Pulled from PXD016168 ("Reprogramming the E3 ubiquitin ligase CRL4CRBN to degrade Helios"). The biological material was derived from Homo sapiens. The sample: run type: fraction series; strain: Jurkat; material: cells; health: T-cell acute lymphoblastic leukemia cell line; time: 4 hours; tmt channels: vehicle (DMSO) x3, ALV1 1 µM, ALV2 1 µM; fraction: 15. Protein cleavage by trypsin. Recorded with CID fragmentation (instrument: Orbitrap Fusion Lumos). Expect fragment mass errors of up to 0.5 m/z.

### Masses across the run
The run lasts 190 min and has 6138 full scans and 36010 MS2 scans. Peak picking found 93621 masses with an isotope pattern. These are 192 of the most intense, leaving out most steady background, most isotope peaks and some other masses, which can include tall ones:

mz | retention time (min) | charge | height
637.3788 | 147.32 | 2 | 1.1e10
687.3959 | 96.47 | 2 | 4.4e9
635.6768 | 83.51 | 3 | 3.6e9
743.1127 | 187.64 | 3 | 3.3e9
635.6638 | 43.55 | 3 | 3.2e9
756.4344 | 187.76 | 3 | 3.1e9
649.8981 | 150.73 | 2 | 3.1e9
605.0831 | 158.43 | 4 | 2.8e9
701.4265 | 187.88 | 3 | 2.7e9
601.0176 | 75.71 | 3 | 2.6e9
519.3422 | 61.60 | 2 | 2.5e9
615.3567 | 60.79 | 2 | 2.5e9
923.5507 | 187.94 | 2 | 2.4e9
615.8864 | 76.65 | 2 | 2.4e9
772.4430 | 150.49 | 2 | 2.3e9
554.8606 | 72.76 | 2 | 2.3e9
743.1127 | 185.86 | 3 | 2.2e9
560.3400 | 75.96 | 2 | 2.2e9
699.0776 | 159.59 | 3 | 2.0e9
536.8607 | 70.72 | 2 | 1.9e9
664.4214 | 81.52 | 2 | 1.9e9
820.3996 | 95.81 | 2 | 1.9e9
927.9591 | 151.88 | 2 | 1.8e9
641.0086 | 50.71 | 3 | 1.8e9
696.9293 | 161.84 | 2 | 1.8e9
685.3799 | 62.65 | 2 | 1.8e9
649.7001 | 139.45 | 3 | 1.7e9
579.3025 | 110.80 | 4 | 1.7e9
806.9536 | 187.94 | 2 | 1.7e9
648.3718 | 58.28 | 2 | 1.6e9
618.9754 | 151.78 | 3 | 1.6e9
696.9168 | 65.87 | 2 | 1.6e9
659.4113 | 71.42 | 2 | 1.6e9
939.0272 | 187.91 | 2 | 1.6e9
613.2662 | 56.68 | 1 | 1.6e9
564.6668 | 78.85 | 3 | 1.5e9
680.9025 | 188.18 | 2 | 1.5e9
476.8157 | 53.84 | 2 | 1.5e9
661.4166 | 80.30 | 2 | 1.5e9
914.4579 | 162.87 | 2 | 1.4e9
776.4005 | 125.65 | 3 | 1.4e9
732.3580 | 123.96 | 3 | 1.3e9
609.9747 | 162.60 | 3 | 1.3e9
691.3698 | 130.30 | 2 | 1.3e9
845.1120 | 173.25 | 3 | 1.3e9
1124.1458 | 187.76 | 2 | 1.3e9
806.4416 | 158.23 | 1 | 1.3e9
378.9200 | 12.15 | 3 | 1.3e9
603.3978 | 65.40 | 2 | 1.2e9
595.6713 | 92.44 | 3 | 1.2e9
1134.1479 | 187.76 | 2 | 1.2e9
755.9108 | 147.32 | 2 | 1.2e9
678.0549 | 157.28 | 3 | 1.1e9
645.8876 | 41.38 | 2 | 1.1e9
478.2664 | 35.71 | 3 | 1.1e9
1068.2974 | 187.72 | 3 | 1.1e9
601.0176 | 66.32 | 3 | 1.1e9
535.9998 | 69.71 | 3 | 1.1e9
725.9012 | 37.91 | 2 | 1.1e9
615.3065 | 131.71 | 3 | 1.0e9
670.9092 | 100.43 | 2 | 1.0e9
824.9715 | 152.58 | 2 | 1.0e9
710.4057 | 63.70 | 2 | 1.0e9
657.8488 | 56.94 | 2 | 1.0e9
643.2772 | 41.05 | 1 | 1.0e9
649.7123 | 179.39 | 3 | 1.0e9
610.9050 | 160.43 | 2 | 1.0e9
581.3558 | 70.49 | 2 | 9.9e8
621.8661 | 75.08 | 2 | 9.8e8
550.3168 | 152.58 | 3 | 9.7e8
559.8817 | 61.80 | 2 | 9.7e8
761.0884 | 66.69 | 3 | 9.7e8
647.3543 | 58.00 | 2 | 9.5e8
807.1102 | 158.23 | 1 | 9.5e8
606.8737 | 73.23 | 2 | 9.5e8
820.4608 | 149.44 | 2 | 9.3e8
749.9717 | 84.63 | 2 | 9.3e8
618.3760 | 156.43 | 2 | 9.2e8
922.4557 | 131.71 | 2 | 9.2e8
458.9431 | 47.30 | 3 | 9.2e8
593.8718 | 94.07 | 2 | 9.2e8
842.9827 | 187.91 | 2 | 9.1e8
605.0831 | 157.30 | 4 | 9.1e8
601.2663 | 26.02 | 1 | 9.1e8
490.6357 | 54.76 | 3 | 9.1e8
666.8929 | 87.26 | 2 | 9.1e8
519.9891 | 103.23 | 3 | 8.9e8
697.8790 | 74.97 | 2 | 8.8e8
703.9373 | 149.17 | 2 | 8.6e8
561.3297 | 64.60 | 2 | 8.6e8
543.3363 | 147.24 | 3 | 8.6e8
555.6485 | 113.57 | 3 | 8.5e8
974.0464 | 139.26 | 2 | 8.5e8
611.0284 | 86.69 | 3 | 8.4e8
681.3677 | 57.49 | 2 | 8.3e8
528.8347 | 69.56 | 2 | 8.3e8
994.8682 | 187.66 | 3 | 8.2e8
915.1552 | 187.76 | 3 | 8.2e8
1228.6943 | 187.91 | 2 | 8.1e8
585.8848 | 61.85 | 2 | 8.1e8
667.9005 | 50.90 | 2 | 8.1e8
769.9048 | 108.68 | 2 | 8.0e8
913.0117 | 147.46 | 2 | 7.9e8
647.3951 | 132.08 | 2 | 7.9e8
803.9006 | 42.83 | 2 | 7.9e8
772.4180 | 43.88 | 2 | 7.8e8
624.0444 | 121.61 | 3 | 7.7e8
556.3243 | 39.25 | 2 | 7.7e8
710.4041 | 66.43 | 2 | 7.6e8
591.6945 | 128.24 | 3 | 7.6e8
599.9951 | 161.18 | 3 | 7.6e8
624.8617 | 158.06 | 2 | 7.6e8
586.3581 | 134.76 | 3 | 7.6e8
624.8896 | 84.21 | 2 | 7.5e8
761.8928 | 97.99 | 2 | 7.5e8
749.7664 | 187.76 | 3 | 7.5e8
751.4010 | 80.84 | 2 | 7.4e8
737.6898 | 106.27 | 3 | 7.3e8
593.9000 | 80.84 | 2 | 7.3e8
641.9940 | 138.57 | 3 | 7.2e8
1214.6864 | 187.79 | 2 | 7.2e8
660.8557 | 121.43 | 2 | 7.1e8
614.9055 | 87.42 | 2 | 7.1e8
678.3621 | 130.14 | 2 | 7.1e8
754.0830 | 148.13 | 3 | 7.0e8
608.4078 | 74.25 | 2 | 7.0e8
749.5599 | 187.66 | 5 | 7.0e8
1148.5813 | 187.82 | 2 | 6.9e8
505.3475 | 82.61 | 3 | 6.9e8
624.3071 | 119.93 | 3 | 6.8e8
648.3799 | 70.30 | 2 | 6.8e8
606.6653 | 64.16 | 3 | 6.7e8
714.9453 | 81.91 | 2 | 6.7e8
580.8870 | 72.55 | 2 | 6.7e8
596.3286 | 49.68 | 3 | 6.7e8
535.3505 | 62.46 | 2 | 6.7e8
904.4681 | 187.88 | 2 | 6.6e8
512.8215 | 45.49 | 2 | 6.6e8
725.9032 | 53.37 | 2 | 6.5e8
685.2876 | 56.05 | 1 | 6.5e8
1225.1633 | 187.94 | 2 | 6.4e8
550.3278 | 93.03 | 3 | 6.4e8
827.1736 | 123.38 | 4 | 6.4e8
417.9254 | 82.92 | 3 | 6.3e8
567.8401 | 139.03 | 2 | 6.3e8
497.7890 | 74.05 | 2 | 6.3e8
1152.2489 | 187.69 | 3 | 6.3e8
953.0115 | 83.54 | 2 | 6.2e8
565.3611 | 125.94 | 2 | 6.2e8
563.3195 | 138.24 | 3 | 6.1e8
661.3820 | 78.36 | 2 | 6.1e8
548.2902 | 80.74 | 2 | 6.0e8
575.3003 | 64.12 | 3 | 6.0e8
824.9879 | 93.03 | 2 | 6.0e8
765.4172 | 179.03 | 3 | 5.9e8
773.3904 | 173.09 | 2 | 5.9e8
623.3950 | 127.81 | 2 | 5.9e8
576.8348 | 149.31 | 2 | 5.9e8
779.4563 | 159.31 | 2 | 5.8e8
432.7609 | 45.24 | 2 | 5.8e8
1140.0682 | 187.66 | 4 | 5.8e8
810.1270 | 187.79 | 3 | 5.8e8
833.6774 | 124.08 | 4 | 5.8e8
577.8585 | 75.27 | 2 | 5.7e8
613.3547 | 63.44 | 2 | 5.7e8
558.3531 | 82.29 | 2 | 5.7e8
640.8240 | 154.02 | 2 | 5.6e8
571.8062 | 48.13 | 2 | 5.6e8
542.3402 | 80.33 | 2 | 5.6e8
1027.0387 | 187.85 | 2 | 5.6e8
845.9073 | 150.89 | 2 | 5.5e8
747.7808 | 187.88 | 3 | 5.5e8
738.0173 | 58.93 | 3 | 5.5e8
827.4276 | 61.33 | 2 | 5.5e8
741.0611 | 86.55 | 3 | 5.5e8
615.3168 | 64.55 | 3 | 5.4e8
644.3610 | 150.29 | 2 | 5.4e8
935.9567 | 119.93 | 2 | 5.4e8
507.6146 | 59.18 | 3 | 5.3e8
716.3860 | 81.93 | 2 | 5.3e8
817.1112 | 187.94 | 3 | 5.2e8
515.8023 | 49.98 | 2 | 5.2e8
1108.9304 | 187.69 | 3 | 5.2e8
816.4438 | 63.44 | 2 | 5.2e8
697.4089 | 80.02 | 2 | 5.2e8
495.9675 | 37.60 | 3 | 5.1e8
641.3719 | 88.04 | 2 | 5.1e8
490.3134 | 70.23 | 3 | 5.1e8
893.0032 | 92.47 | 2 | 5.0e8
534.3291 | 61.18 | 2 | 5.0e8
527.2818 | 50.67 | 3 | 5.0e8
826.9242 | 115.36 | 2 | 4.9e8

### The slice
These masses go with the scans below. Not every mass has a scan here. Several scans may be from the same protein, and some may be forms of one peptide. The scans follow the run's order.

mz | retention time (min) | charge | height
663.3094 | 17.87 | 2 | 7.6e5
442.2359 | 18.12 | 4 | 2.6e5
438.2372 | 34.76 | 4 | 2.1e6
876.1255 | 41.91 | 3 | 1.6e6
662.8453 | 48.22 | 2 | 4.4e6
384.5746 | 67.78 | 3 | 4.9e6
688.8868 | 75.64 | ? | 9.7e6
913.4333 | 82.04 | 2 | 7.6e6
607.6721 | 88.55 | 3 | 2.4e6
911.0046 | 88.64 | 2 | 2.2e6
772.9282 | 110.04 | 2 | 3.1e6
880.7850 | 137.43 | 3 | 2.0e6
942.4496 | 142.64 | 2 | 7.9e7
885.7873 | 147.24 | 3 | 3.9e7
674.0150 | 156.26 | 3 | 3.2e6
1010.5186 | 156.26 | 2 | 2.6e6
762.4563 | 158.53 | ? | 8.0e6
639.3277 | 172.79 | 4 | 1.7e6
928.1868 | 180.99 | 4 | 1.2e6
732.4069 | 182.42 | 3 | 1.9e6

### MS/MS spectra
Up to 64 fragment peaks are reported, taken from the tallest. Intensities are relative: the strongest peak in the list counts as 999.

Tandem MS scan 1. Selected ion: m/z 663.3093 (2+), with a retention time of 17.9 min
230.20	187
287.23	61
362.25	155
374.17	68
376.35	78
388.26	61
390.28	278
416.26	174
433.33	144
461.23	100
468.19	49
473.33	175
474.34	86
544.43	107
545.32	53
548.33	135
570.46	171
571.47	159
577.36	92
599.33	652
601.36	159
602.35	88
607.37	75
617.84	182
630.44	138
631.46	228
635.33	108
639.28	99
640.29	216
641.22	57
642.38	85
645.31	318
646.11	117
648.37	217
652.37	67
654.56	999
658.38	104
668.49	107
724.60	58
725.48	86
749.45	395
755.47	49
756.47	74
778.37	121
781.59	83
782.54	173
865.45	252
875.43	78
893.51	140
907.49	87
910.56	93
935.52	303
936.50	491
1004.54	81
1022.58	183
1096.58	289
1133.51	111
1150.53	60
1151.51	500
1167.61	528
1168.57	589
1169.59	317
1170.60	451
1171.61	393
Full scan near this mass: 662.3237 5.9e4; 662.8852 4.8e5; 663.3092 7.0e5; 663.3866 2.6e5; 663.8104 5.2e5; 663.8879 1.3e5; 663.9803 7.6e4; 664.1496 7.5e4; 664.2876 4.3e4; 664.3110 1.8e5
Identified fragments: 577.36 -> y4, 778.37 -> y6, 865.45 -> y7, 936.50 -> y8, 390.28 -> b1, 461.23 -> b2, 548.33 -> b3, 635.33 -> b4, 749.45 -> b5, 935.52 -> b6, 1022.58 -> b7, 1151.51 -> b8, 287.23 -> y2-17, 374.17 -> y3-17, 1004.54 -> b7-18, 1133.51 -> b8-18, 362.25 -> a1, 433.33 -> a2, 607.37 -> a4, 907.49 -> a6, 654.56 -> precursor-18^2
Sequence: [TMT6plex]-C[Carbamidomethyl]ASSNWSER
How sure: 0.99
Protein: CLIP-associating protein 2 (CLASP2, O75122) (or a close relative)

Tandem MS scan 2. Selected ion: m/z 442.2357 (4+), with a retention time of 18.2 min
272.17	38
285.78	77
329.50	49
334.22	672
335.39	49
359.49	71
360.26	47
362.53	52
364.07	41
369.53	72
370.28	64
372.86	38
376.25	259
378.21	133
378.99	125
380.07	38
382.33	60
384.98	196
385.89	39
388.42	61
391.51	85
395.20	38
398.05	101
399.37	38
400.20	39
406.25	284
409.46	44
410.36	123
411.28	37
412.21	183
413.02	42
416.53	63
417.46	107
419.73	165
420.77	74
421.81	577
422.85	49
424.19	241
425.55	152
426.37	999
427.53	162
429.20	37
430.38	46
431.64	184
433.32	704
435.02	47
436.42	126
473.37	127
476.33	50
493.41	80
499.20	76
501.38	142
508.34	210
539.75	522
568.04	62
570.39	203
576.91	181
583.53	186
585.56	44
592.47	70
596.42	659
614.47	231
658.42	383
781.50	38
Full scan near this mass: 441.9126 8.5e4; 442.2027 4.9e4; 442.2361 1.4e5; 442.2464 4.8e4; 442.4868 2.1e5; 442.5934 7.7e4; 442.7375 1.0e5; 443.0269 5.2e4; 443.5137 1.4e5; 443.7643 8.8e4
Identified fragments: 272.17 -> y2, 781.50 -> y7, 391.51 -> y7^2, 508.34 -> y9^2, 576.91 -> y10^2, 388.42 -> b2, 501.38 -> b3, 614.47 -> b4, 376.25 -> b5^2, 419.73 -> b6^2, 370.28 -> b2-18, 596.42 -> b4-18, 473.37 -> a3, 583.53 -> y5 or b9-18^2
Sequence: [TMT6plex]-ASLLHSM[Oxidation]PTHSSPR
How sure: 0.98
Protein: CLIP-associating protein 2 (CLASP2, O75122)

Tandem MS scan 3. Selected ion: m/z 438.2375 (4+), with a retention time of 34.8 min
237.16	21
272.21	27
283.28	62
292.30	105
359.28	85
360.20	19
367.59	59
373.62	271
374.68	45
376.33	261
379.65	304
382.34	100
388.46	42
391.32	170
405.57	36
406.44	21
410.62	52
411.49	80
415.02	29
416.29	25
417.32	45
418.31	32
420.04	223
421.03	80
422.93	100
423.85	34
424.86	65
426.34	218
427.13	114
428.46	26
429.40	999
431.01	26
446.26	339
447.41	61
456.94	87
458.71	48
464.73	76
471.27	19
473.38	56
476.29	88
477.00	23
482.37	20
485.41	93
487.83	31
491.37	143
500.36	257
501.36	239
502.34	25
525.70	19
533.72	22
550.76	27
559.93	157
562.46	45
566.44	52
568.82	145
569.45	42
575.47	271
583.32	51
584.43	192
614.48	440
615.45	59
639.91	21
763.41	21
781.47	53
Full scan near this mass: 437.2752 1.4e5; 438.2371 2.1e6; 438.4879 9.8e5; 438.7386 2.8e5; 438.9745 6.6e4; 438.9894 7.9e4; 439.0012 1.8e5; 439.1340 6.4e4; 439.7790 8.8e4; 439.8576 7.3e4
Relative to scan 2, this peptide measures about 15.99 Da lighter. Recurring here: that scan's b4, b5^2, b6^2, y2, y7 and y7^2. Shifted by that mass, divided by the ion's charge: scan 2's y9^2 to 500.36, y10^2 to 568.82.
Identified fragments: 272.21 -> y2, 359.28 -> y3, 446.26 -> y4, 583.32 -> y5, 292.30 -> y5^2, 781.47 -> y7, 391.32 -> y7^2, 456.94 -> y8^2, 500.36 -> y9^2, 568.82 -> y10^2, 379.65 -> y10^3, 614.48 -> b4, 376.33 -> b5^2, 420.04 -> b6^2, 485.41 -> b7^2, 584.43 -> b9^2, 382.34 -> y7-18^2, 491.37 -> y9-18^2, 559.93 -> y10-18^2, 476.29 -> b7-18^2, 575.47 -> b9-18^2, 473.38 -> a3, 447.41 -> y4+i, 615.45 -> b4+i
Sequence: [TMT6plex]-ASLLHSMPTHSSPR
How sure: 0.99
Protein: CLIP-associating protein 2 (CLASP2, O75122)

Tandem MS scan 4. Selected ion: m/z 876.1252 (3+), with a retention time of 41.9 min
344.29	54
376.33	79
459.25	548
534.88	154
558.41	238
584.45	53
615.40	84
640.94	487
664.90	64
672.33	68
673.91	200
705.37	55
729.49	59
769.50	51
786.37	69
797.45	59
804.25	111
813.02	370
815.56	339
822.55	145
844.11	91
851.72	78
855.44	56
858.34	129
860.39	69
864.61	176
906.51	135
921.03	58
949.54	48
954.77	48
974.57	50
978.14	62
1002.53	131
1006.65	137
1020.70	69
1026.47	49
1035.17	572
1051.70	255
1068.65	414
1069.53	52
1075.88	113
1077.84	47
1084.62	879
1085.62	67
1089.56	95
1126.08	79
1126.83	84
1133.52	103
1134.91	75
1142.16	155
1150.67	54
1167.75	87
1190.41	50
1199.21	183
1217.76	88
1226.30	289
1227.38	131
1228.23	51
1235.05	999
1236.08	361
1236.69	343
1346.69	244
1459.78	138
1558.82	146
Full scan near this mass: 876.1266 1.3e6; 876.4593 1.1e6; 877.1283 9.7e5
Identified fragments: 376.33 -> y1, 815.56 -> y6, 1068.65 -> y8, 534.88 -> y8^2, 1167.75 -> y9, 584.45 -> y9^2, 640.94 -> y10^2, 705.37 -> y11^2, 813.02 -> y13^2, 921.03 -> y15^2, 949.54 -> y16^2, 978.14 -> y17^2, 1006.65 -> y18^2, 1035.17 -> y19^2, 1084.62 -> y20^2, 1142.16 -> y21^2, 344.29 -> b1, 459.25 -> b2, 558.41 -> b3, 615.40 -> b4, 672.33 -> b5, 729.49 -> b6, 786.37 -> b7, 1002.53 -> b9, 1089.56 -> b10, 1217.76 -> b11, 1346.69 -> b12, 673.91 -> b12^2, 1459.78 -> b13, 1558.82 -> b14, 906.51 -> b16^2, 1126.08 -> b21^2, 797.45 -> y6-18, 1051.70 -> y8-17, 1150.67 -> y9-17, 804.25 -> y13-18^2, 1075.88 -> y20-18^2, 855.44 -> b8-18, 664.90 -> b12-18^2, 1069.53 -> y8+i
Sequence: [TMT6plex]-NDVGGGGSESQELVPRPGGNNK[TMT6plex]
How sure: 0.99
Protein: Smad nuclear-interacting protein 1 (SNIP1, Q8TAD8)

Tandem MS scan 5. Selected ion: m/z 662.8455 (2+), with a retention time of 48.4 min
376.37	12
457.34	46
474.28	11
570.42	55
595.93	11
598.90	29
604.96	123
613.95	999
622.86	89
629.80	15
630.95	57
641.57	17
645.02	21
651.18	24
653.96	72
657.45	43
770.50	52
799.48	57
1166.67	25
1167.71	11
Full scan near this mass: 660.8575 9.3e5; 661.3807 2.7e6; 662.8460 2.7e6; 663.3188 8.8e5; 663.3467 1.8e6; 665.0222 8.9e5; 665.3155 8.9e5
Identified fragments: 657.45 -> y6, 770.50 -> y7, 457.34 -> b3-98, 570.42 -> b4-98, 613.95 -> precursor-98^2, 653.96 -> precursor-18^2
Sequence: [TMT6plex]-ASS[Phospho]LPGSLQR
How sure: 0.40
Close rivals: [TMT6plex]-AS[Phospho]SLPGSLQR [0.15]
Protein: CLIP-associating protein 2 (CLASP2, O75122), if the peptide is right

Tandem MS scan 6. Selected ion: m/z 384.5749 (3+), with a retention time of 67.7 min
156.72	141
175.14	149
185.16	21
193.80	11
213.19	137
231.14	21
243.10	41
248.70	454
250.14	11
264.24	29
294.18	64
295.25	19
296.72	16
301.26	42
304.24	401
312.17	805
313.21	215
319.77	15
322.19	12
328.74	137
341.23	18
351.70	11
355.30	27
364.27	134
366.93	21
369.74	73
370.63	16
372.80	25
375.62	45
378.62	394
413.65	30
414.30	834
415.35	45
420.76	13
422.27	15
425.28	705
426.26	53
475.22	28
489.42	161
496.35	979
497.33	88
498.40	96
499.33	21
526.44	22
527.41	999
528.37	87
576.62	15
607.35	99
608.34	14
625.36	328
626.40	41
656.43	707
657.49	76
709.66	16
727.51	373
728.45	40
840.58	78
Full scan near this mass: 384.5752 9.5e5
Identified fragments: 175.14 -> y1, 312.17 -> y2, 156.72 -> y2^2, 425.28 -> y3, 213.19 -> y3^2, 496.35 -> y4, 248.70 -> y4^2, 625.36 -> y5, 369.74 -> y6^2, 301.26 -> b1, 414.30 -> b2, 527.41 -> b3, 656.43 -> b4, 328.74 -> b4^2, 727.51 -> b5, 364.27 -> b5^2, 840.58 -> b6, 489.42 -> b7^2, 294.18 -> y2-18, 607.35 -> y5-18, 355.30 -> b5-18^2, 378.62 -> precursor-18^3, 415.35 -> b2+i, 497.33 -> y4+i, 528.37 -> b3+i, 608.34 -> y5-18+i, 626.40 -> y5+i, 657.49 -> b4+i, 728.45 -> b5+i
Sequence: [TMT6plex]-ALLEALHR
How sure: 0.99
Protein: Pseudouridylate synthase PUS7L (PUS7L, Q9H0K6)

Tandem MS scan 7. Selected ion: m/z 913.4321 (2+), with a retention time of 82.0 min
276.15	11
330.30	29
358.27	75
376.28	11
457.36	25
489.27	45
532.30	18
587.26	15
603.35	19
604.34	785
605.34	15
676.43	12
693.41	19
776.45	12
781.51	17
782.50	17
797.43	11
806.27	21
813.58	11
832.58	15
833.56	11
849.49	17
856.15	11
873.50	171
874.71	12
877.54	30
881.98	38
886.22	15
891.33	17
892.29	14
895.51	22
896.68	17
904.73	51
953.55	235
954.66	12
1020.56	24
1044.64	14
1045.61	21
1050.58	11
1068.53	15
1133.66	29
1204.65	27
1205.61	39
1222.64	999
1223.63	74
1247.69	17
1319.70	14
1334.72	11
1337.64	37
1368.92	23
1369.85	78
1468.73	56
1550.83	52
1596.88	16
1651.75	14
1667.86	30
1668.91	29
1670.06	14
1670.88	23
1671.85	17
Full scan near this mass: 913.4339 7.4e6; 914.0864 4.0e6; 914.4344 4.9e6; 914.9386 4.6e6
Identified fragments: 693.41 -> y6, 953.55 -> y8, 1222.64 -> y11, 1337.64 -> y12, 1468.73 -> y13, 358.27 -> b1, 489.27 -> b2, 604.34 -> b3, 873.50 -> b6, 1020.56 -> b7, 1133.66 -> b8, 1247.69 -> b9, 1334.72 -> b10, 1550.83 -> b12, 1204.65 -> y11-18, 1205.61 -> y11-17, 330.30 -> a1, 904.73 -> precursor-18^2, 605.34 -> b3+i, 954.66 -> y8+i, 1223.63 -> y11+i
Sequence: [TMT6plex]-QMDPGDFINSSETR
How sure: 0.99
Protein: CLIP-associating protein 2 (CLASP2, O75122)

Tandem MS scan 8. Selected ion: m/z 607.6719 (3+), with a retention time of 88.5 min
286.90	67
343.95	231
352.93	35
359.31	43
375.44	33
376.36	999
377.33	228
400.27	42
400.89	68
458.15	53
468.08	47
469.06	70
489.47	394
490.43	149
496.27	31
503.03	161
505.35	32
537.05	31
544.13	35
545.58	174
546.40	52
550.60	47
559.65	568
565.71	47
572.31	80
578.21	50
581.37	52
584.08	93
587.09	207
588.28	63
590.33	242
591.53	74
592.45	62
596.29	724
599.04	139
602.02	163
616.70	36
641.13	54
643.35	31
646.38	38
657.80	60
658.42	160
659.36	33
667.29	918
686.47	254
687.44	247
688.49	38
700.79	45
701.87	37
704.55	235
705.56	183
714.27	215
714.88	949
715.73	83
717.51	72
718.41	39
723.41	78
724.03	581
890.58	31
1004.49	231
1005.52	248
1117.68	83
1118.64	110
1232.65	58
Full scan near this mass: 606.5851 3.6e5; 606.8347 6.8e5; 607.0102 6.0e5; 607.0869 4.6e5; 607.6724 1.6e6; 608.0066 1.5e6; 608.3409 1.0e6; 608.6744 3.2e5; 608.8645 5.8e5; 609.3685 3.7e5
Identified fragments: 376.36 -> y1, 489.47 -> y2, 704.55 -> y4, 352.93 -> y4^2, 646.38 -> b4, 717.51 -> b5, 1004.49 -> b8, 503.03 -> b8^2, 1117.68 -> b9, 559.65 -> b9^2, 667.29 -> b11^2, 723.41 -> b12^2, 686.47 -> y4-18, 602.02 -> precursor-18^3, 377.33 -> y1+i, 490.43 -> y2+i, 718.41 -> b5+i
Sequence: [TMT6plex]-SLDTAGDDINTIK[TMT6plex]
How sure: 0.99
Protein: Sorting nexin-13 (SNX13, Q9Y5W8)

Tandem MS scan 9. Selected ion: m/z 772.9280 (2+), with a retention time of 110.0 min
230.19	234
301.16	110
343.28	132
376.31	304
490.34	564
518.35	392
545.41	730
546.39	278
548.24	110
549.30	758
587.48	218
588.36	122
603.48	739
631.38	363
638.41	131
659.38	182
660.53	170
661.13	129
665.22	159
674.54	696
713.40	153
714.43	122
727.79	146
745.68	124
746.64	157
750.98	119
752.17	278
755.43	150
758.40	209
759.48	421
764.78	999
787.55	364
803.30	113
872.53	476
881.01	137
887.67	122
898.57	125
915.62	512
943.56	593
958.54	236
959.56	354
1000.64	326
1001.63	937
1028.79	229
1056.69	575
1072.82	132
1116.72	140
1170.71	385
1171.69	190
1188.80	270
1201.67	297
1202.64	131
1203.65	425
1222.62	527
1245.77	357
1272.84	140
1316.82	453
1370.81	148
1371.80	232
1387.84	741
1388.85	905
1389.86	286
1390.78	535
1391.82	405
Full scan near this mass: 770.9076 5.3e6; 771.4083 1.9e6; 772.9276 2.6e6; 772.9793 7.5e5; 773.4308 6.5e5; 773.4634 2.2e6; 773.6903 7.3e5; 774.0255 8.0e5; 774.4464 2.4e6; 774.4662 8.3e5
Identified fragments: 587.48 -> y5, 1000.64 -> y9, 343.28 -> b1, 545.41 -> b3, 659.38 -> b4, 958.54 -> b7, 1370.81 -> b11, 631.38 -> a4, 755.43 -> b5-17 or y7-18, 764.78 -> precursor-17^2, 546.39 -> b3+i
Sequence: [TMT6plex]-LSDNIGELEAVR
How sure: 0.90
Protein: Sorting nexin-13 (SNX13, Q9Y5W8)

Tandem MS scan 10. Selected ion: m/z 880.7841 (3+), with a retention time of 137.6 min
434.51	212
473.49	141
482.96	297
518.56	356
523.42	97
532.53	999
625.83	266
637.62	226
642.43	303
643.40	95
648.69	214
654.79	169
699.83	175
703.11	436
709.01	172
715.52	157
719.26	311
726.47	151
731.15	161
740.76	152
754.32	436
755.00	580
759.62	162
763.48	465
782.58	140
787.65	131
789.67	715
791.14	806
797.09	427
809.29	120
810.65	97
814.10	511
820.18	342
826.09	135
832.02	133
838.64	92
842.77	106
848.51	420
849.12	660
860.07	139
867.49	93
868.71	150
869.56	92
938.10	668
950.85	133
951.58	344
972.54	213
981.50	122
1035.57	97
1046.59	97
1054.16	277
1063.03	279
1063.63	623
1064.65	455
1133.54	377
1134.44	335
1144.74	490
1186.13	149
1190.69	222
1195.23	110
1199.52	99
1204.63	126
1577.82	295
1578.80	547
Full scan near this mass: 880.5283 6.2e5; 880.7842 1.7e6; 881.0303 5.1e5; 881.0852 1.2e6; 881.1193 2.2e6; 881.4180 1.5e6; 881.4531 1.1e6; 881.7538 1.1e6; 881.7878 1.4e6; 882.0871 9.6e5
Identified fragments: 642.43 -> y6, 809.29 -> y7, 1133.54 -> y10, 1204.63 -> y11, 1577.82 -> y14, 789.67 -> y14^2, 867.49 -> b6, 434.51 -> b6^2, 482.96 -> b7^2, 1063.63 -> b8, 532.53 -> b8^2, 637.62 -> b10^2, 719.26 -> b11^2, 754.32 -> b12^2, 860.07 -> b14^2, 1035.57 -> y10-98, 1046.59 -> b8-17, 740.76 -> y13^2 or y14-98^2, 848.51 -> precursor-98^3, 643.40 -> y6+i, 1064.65 -> b8+i, 1134.44 -> y10+i
Sequence: [TMT6plex]-VLHSSNPVPLYAPNLS[Phospho]PPADSR
How sure: 0.95
Protein: Zinc finger protein 592 (ZNF592, Q92610)

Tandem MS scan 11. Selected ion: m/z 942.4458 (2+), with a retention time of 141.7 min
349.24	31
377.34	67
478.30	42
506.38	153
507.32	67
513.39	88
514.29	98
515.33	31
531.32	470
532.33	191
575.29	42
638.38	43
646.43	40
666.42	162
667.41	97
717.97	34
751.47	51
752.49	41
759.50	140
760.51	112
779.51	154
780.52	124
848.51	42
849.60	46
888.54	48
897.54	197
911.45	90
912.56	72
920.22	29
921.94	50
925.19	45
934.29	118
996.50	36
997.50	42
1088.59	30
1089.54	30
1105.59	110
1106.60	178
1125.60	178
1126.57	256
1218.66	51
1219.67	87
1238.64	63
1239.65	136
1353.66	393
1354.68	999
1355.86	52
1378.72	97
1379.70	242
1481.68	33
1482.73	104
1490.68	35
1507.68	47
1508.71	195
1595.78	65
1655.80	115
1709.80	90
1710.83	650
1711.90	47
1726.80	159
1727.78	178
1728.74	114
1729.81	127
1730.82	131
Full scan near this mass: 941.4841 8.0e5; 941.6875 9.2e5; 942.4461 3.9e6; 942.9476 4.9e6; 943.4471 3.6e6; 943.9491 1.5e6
Identified fragments: 531.32 -> y4, 646.43 -> y5, 759.50 -> y6, 888.54 -> y7, 1105.59 -> y9, 1218.66 -> y10, 1378.72 -> y11, 1507.68 -> y12, 377.34 -> b1, 506.38 -> b2, 666.42 -> b3, 779.51 -> b4, 996.50 -> b6, 1125.60 -> b7, 1238.64 -> b8, 1353.66 -> b9, 1481.68 -> b10, 1709.80 -> b12, 513.39 -> y4-18, 514.29 -> y4-17, 1088.59 -> y9-17, 1490.68 -> y12-17, 349.24 -> a1, 478.30 -> a2, 638.38 -> a3, 751.47 -> a4, 911.45 -> a5, 934.29 -> precursor-17^2, 507.32 -> b2+i, 515.33 -> y4-17+i, 532.33 -> y4+i
Sequence: [TMT6plex]-FEC[Carbamidomethyl]IC[Carbamidomethyl]GELDQIDR
How sure: 0.99
Protein: E3 ubiquitin-protein ligase SHPRH (SHPRH, Q149N8)

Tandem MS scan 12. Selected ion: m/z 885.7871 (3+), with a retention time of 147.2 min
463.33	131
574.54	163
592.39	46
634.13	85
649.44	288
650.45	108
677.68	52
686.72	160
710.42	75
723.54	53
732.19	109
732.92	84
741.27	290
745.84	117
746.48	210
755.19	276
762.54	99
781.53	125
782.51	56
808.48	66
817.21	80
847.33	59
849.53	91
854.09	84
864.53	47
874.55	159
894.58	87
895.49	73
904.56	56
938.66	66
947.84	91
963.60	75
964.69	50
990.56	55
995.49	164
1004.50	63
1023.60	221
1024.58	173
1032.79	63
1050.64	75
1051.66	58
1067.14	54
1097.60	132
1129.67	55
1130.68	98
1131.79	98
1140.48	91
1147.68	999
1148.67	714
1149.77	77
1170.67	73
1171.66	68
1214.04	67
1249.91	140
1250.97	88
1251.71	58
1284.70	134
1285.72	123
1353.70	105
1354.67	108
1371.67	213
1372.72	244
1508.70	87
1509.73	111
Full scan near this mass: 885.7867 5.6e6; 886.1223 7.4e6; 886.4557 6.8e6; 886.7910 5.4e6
Identified fragments: 463.33 -> y2, 592.39 -> y3, 649.44 -> y4, 762.54 -> y5, 849.53 -> y6, 963.60 -> y7, 1050.64 -> y8, 1147.68 -> y9, 574.54 -> y9^2, 817.21 -> y13^2, 710.42 -> b4, 781.53 -> b5, 894.58 -> b6, 1023.60 -> b7, 1170.67 -> b8, 1508.70 -> b11, 755.19 -> b11^2, 947.84 -> b15^2, 1129.67 -> y9-18, 1130.68 -> y9-17, 1140.48 -> b19^2 or y19^2, 1284.70 -> b9 or y10, 1353.70 -> b10-18 or y11-18, 1354.67 -> b10-17 or y11-17, 1371.67 -> y11 or b10, 650.45 -> y4+i, 782.51 -> b5+i, 1024.58 -> b7+i, 1051.66 -> y8+i, 1148.67 -> y9+i, 1171.66 -> b8+i
Sequence: [TMT6plex]-FFGEALEFNSHPSNSIGESK[TMT6plex]
How sure: 0.99
Protein: Zinc finger protein 592 (ZNF592, Q92610)

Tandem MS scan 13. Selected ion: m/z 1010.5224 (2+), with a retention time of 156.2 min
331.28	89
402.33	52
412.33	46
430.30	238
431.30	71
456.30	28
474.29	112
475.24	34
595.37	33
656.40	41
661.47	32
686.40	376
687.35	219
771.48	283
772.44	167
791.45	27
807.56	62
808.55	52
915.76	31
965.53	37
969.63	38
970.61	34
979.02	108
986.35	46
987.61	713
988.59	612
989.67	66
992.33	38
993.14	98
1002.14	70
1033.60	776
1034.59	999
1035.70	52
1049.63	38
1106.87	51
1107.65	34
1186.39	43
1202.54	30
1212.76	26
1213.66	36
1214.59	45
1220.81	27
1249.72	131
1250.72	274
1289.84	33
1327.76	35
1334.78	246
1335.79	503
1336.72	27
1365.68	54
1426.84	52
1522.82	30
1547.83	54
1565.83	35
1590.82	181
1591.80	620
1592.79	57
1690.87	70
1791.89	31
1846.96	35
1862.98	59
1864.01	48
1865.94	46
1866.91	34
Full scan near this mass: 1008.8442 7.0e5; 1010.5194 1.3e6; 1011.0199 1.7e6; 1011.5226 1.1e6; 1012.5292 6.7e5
Identified fragments: 595.37 -> y4, 807.56 -> y6, 1033.60 -> y8, 1249.72 -> y10, 1590.82 -> y13, 331.28 -> b1, 430.30 -> b2, 656.40 -> b4, 771.48 -> b5, 987.61 -> b7, 1213.66 -> b9, 412.33 -> b2-18, 969.63 -> b7-18, 402.33 -> a2, 772.44 -> b5+i
Sequence: [TMT6plex]-TVPEDTDPELVFLC[Carbamidomethyl]R
How sure: 0.90
Protein: Bromo adjacent homology domain-containing 1 protein (BAHD1, Q8TBE0)

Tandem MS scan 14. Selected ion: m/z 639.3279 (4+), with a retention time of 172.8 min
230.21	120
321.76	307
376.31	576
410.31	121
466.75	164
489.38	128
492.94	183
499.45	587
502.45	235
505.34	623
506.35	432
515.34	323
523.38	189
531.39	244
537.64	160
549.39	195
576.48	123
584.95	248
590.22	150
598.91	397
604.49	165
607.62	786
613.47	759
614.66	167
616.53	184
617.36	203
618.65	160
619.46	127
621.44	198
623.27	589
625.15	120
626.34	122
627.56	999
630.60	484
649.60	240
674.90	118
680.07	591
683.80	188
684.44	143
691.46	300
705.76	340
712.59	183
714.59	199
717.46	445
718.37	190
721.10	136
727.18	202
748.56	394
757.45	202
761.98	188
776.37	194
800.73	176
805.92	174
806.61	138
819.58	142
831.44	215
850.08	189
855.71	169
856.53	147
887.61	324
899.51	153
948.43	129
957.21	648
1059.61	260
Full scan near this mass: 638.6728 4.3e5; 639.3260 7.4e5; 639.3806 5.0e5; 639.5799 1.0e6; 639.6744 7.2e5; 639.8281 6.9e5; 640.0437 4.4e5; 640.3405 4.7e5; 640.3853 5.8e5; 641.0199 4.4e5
Identified fragments: 376.31 -> y1, 505.34 -> y2, 321.76 -> y3^2, 757.45 -> y4, 856.53 -> y5, 502.45 -> y6^2, 623.27 -> y8^2, 680.07 -> y9^2, 748.56 -> y10^2, 499.45 -> y10^3, 805.92 -> y11^2, 613.47 -> y13^3, 717.46 -> b3, 831.44 -> b4, 1059.61 -> b6, 598.91 -> b7^2, 712.59 -> b9^2, 776.37 -> b10^2, 850.08 -> b11^2, 899.51 -> b12^2, 957.21 -> b13^2, 718.37 -> b3+i
Sequence: [TMT6plex]-WWDNLN[Deamidated]HLNQFVDHEK[TMT6plex]
How sure: 0.95
Protein: Isopentenyl-diphosphate Delta-isomerase 1 (IDI1, Q13907)

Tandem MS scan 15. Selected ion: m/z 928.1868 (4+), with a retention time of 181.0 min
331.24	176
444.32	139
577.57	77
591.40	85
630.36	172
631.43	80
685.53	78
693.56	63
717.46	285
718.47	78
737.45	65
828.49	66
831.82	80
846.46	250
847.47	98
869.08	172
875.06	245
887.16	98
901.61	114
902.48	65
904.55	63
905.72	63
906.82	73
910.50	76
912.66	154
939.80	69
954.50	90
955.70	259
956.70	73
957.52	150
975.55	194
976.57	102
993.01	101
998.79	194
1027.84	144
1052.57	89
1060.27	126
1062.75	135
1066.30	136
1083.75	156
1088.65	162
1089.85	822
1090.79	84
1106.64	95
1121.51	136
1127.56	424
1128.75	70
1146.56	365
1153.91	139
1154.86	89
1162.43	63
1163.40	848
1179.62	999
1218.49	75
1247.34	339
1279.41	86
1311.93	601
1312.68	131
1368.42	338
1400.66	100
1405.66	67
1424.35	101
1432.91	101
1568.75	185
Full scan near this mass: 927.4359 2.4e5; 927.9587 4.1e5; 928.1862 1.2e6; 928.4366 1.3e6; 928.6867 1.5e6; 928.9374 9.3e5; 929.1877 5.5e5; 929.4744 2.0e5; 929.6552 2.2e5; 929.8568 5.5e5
Identified fragments: 331.24 -> y3, 630.36 -> y6, 717.46 -> y7, 846.46 -> y8, 975.55 -> y9, 1088.65 -> y10, 693.56 -> y13^2, 1279.41 -> y23^2, 1089.85 -> y29^3, 591.40 -> b3, 1052.57 -> b7, 685.53 -> b10^2, 1062.75 -> b16^2, 1163.40 -> b18^2, 1247.34 -> b20^2, 1311.93 -> b21^2, 1368.42 -> b22^2, 1432.91 -> b23^2, 828.49 -> y8-18, 1568.75 -> y15-18, 444.32 -> y4 or b2, 957.52 -> y9-18 or b14^2, 631.43 -> y6+i, 718.47 -> y7+i, 847.47 -> y8+i, 976.57 -> y9+i
Sequence: [TMT6plex]-ITFPGC[Carbamidomethyl]FTN[Deamidated]TC[Carbamidomethyl]C[Carbamidomethyl]SHPLSNPAELEESDALGVR
How sure: 0.80
Close rivals: [TMT6plex]-ITFPGC[Carbamidomethyl]FTNTC[Carbamidomethyl]C[Carbamidomethyl]SHPLSN[Deamidated]PAELEESDALGVR [0.05]
Protein: Isopentenyl-diphosphate Delta-isomerase 1 (IDI1, Q13907)

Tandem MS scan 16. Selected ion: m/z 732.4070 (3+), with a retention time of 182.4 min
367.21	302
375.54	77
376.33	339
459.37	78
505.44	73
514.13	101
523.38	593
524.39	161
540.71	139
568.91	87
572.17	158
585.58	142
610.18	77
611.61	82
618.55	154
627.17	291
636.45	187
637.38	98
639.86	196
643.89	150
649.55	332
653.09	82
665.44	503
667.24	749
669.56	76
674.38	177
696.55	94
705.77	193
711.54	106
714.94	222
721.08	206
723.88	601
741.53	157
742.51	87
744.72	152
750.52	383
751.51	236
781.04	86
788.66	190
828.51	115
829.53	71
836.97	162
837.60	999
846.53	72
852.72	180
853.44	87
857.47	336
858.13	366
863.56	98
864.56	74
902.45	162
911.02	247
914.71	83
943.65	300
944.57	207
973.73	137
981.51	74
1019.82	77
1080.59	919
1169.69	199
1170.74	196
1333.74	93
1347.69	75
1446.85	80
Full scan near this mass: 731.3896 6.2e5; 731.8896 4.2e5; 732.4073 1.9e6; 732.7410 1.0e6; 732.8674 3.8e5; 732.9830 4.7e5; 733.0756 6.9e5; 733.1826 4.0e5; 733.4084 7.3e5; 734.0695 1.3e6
Identified fragments: 376.33 -> y1, 523.38 -> y2, 636.45 -> y3, 750.52 -> y4, 863.56 -> y5, 514.13 -> y6^2, 627.17 -> y8^2, 741.53 -> b5, 828.51 -> b6, 943.65 -> b7, 1169.69 -> b9, 585.58 -> b9^2, 667.24 -> b10^2, 723.88 -> b11^2, 836.97 -> b13^2, 505.44 -> y2-18, 846.53 -> y5-17, 524.39 -> y2+i, 637.38 -> y3+i, 742.51 -> b5+i, 751.51 -> y4+i, 829.53 -> b6+i, 944.57 -> b7+i
Sequence: [TMT6plex]-ALDLVSDPEYINLM[Oxidation]K[TMT6plex]
How sure: 0.99
Protein: Ubiquitin carboxyl-terminal hydrolase MINDY-3 (MINDY3, Q9H8M7)

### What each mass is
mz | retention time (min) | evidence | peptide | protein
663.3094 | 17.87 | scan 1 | [TMT6plex]-C[Carbamidomethyl]ASSNWSER | CLASP2 (or a close relative)
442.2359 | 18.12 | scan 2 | [TMT6plex]-ASLLHSM[Oxidation]PTHSSPR | CLASP2
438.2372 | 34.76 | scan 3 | [TMT6plex]-ASLLHSMPTHSSPR | CLASP2
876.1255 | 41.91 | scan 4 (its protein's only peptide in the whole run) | [TMT6plex]-NDVGGGGSESQELVPRPGGNNK[TMT6plex] | SNIP1 (rests on one peptide)
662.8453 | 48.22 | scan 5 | [TMT6plex]-ASS[Phospho]LPGSLQR (only a guess) | CLASP2, if the peptide is right
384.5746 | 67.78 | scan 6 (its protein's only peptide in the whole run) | [TMT6plex]-ALLEALHR | PUS7L (rests on one peptide)
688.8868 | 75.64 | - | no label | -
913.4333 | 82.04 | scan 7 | [TMT6plex]-QMDPGDFINSSETR | CLASP2
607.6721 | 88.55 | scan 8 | [TMT6plex]-SLDTAGDDINTIK[TMT6plex] | SNX13
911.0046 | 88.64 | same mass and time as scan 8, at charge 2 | [TMT6plex]-SLDTAGDDINTIK[TMT6plex] | SNX13
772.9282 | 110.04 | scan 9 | [TMT6plex]-LSDNIGELEAVR | SNX13
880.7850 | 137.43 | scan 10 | [TMT6plex]-VLHSSNPVPLYAPNLS[Phospho]PPADSR | ZNF592
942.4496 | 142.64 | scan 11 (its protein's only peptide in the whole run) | [TMT6plex]-FEC[Carbamidomethyl]IC[Carbamidomethyl]GELDQIDR | SHPRH (rests on one peptide)
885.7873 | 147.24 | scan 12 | [TMT6plex]-FFGEALEFNSHPSNSIGESK[TMT6plex] | ZNF592
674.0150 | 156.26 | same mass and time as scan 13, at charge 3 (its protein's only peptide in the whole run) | [TMT6plex]-TVPEDTDPELVFLC[Carbamidomethyl]R | BAHD1 (rests on one peptide)
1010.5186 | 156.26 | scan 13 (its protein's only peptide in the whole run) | [TMT6plex]-TVPEDTDPELVFLC[Carbamidomethyl]R | BAHD1 (rests on one peptide)
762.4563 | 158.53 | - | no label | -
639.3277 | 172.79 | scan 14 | [TMT6plex]-WWDNLN[Deamidated]HLNQFVDHEK[TMT6plex] | IDI1
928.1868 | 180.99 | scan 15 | [TMT6plex]-ITFPGC[Carbamidomethyl]FTN[Deamidated]TC[Carbamidomethyl]C[Carbamidomethyl]SHPLSNPAELEESDALGVR (site uncertain) | IDI1
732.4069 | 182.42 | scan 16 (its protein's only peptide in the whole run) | [TMT6plex]-ALDLVSDPEYINLM[Oxidation]K[TMT6plex] | MINDY3 (rests on one peptide)

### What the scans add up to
- Scans 1, 2, 3 and 7: 3 peptides of CLIP-associating protein 2 (CLASP2, O75122). These scans cover residues 662-670, 806-819 and 1002-1015 of its 1294 residues. 1 of the peptides could also come from a close relative. Scan 5 may belong here too.
- Scans 8 and 9: 2 peptides of Sorting nexin-13 (SNX13, Q9Y5W8). These scans cover residues 296-307 and 319-331 of its 968 residues.
- Scans 10 and 12: 2 peptides of Zinc finger protein 592 (ZNF592, Q92610). These scans cover residues 237-256 and 558-579 of its 1267 residues.
- Scans 14 and 15: 2 peptides of Isopentenyl-diphosphate Delta-isomerase 1 (IDI1, Q13907). These scans cover residues 75-105 and 208-223 of its 227 residues.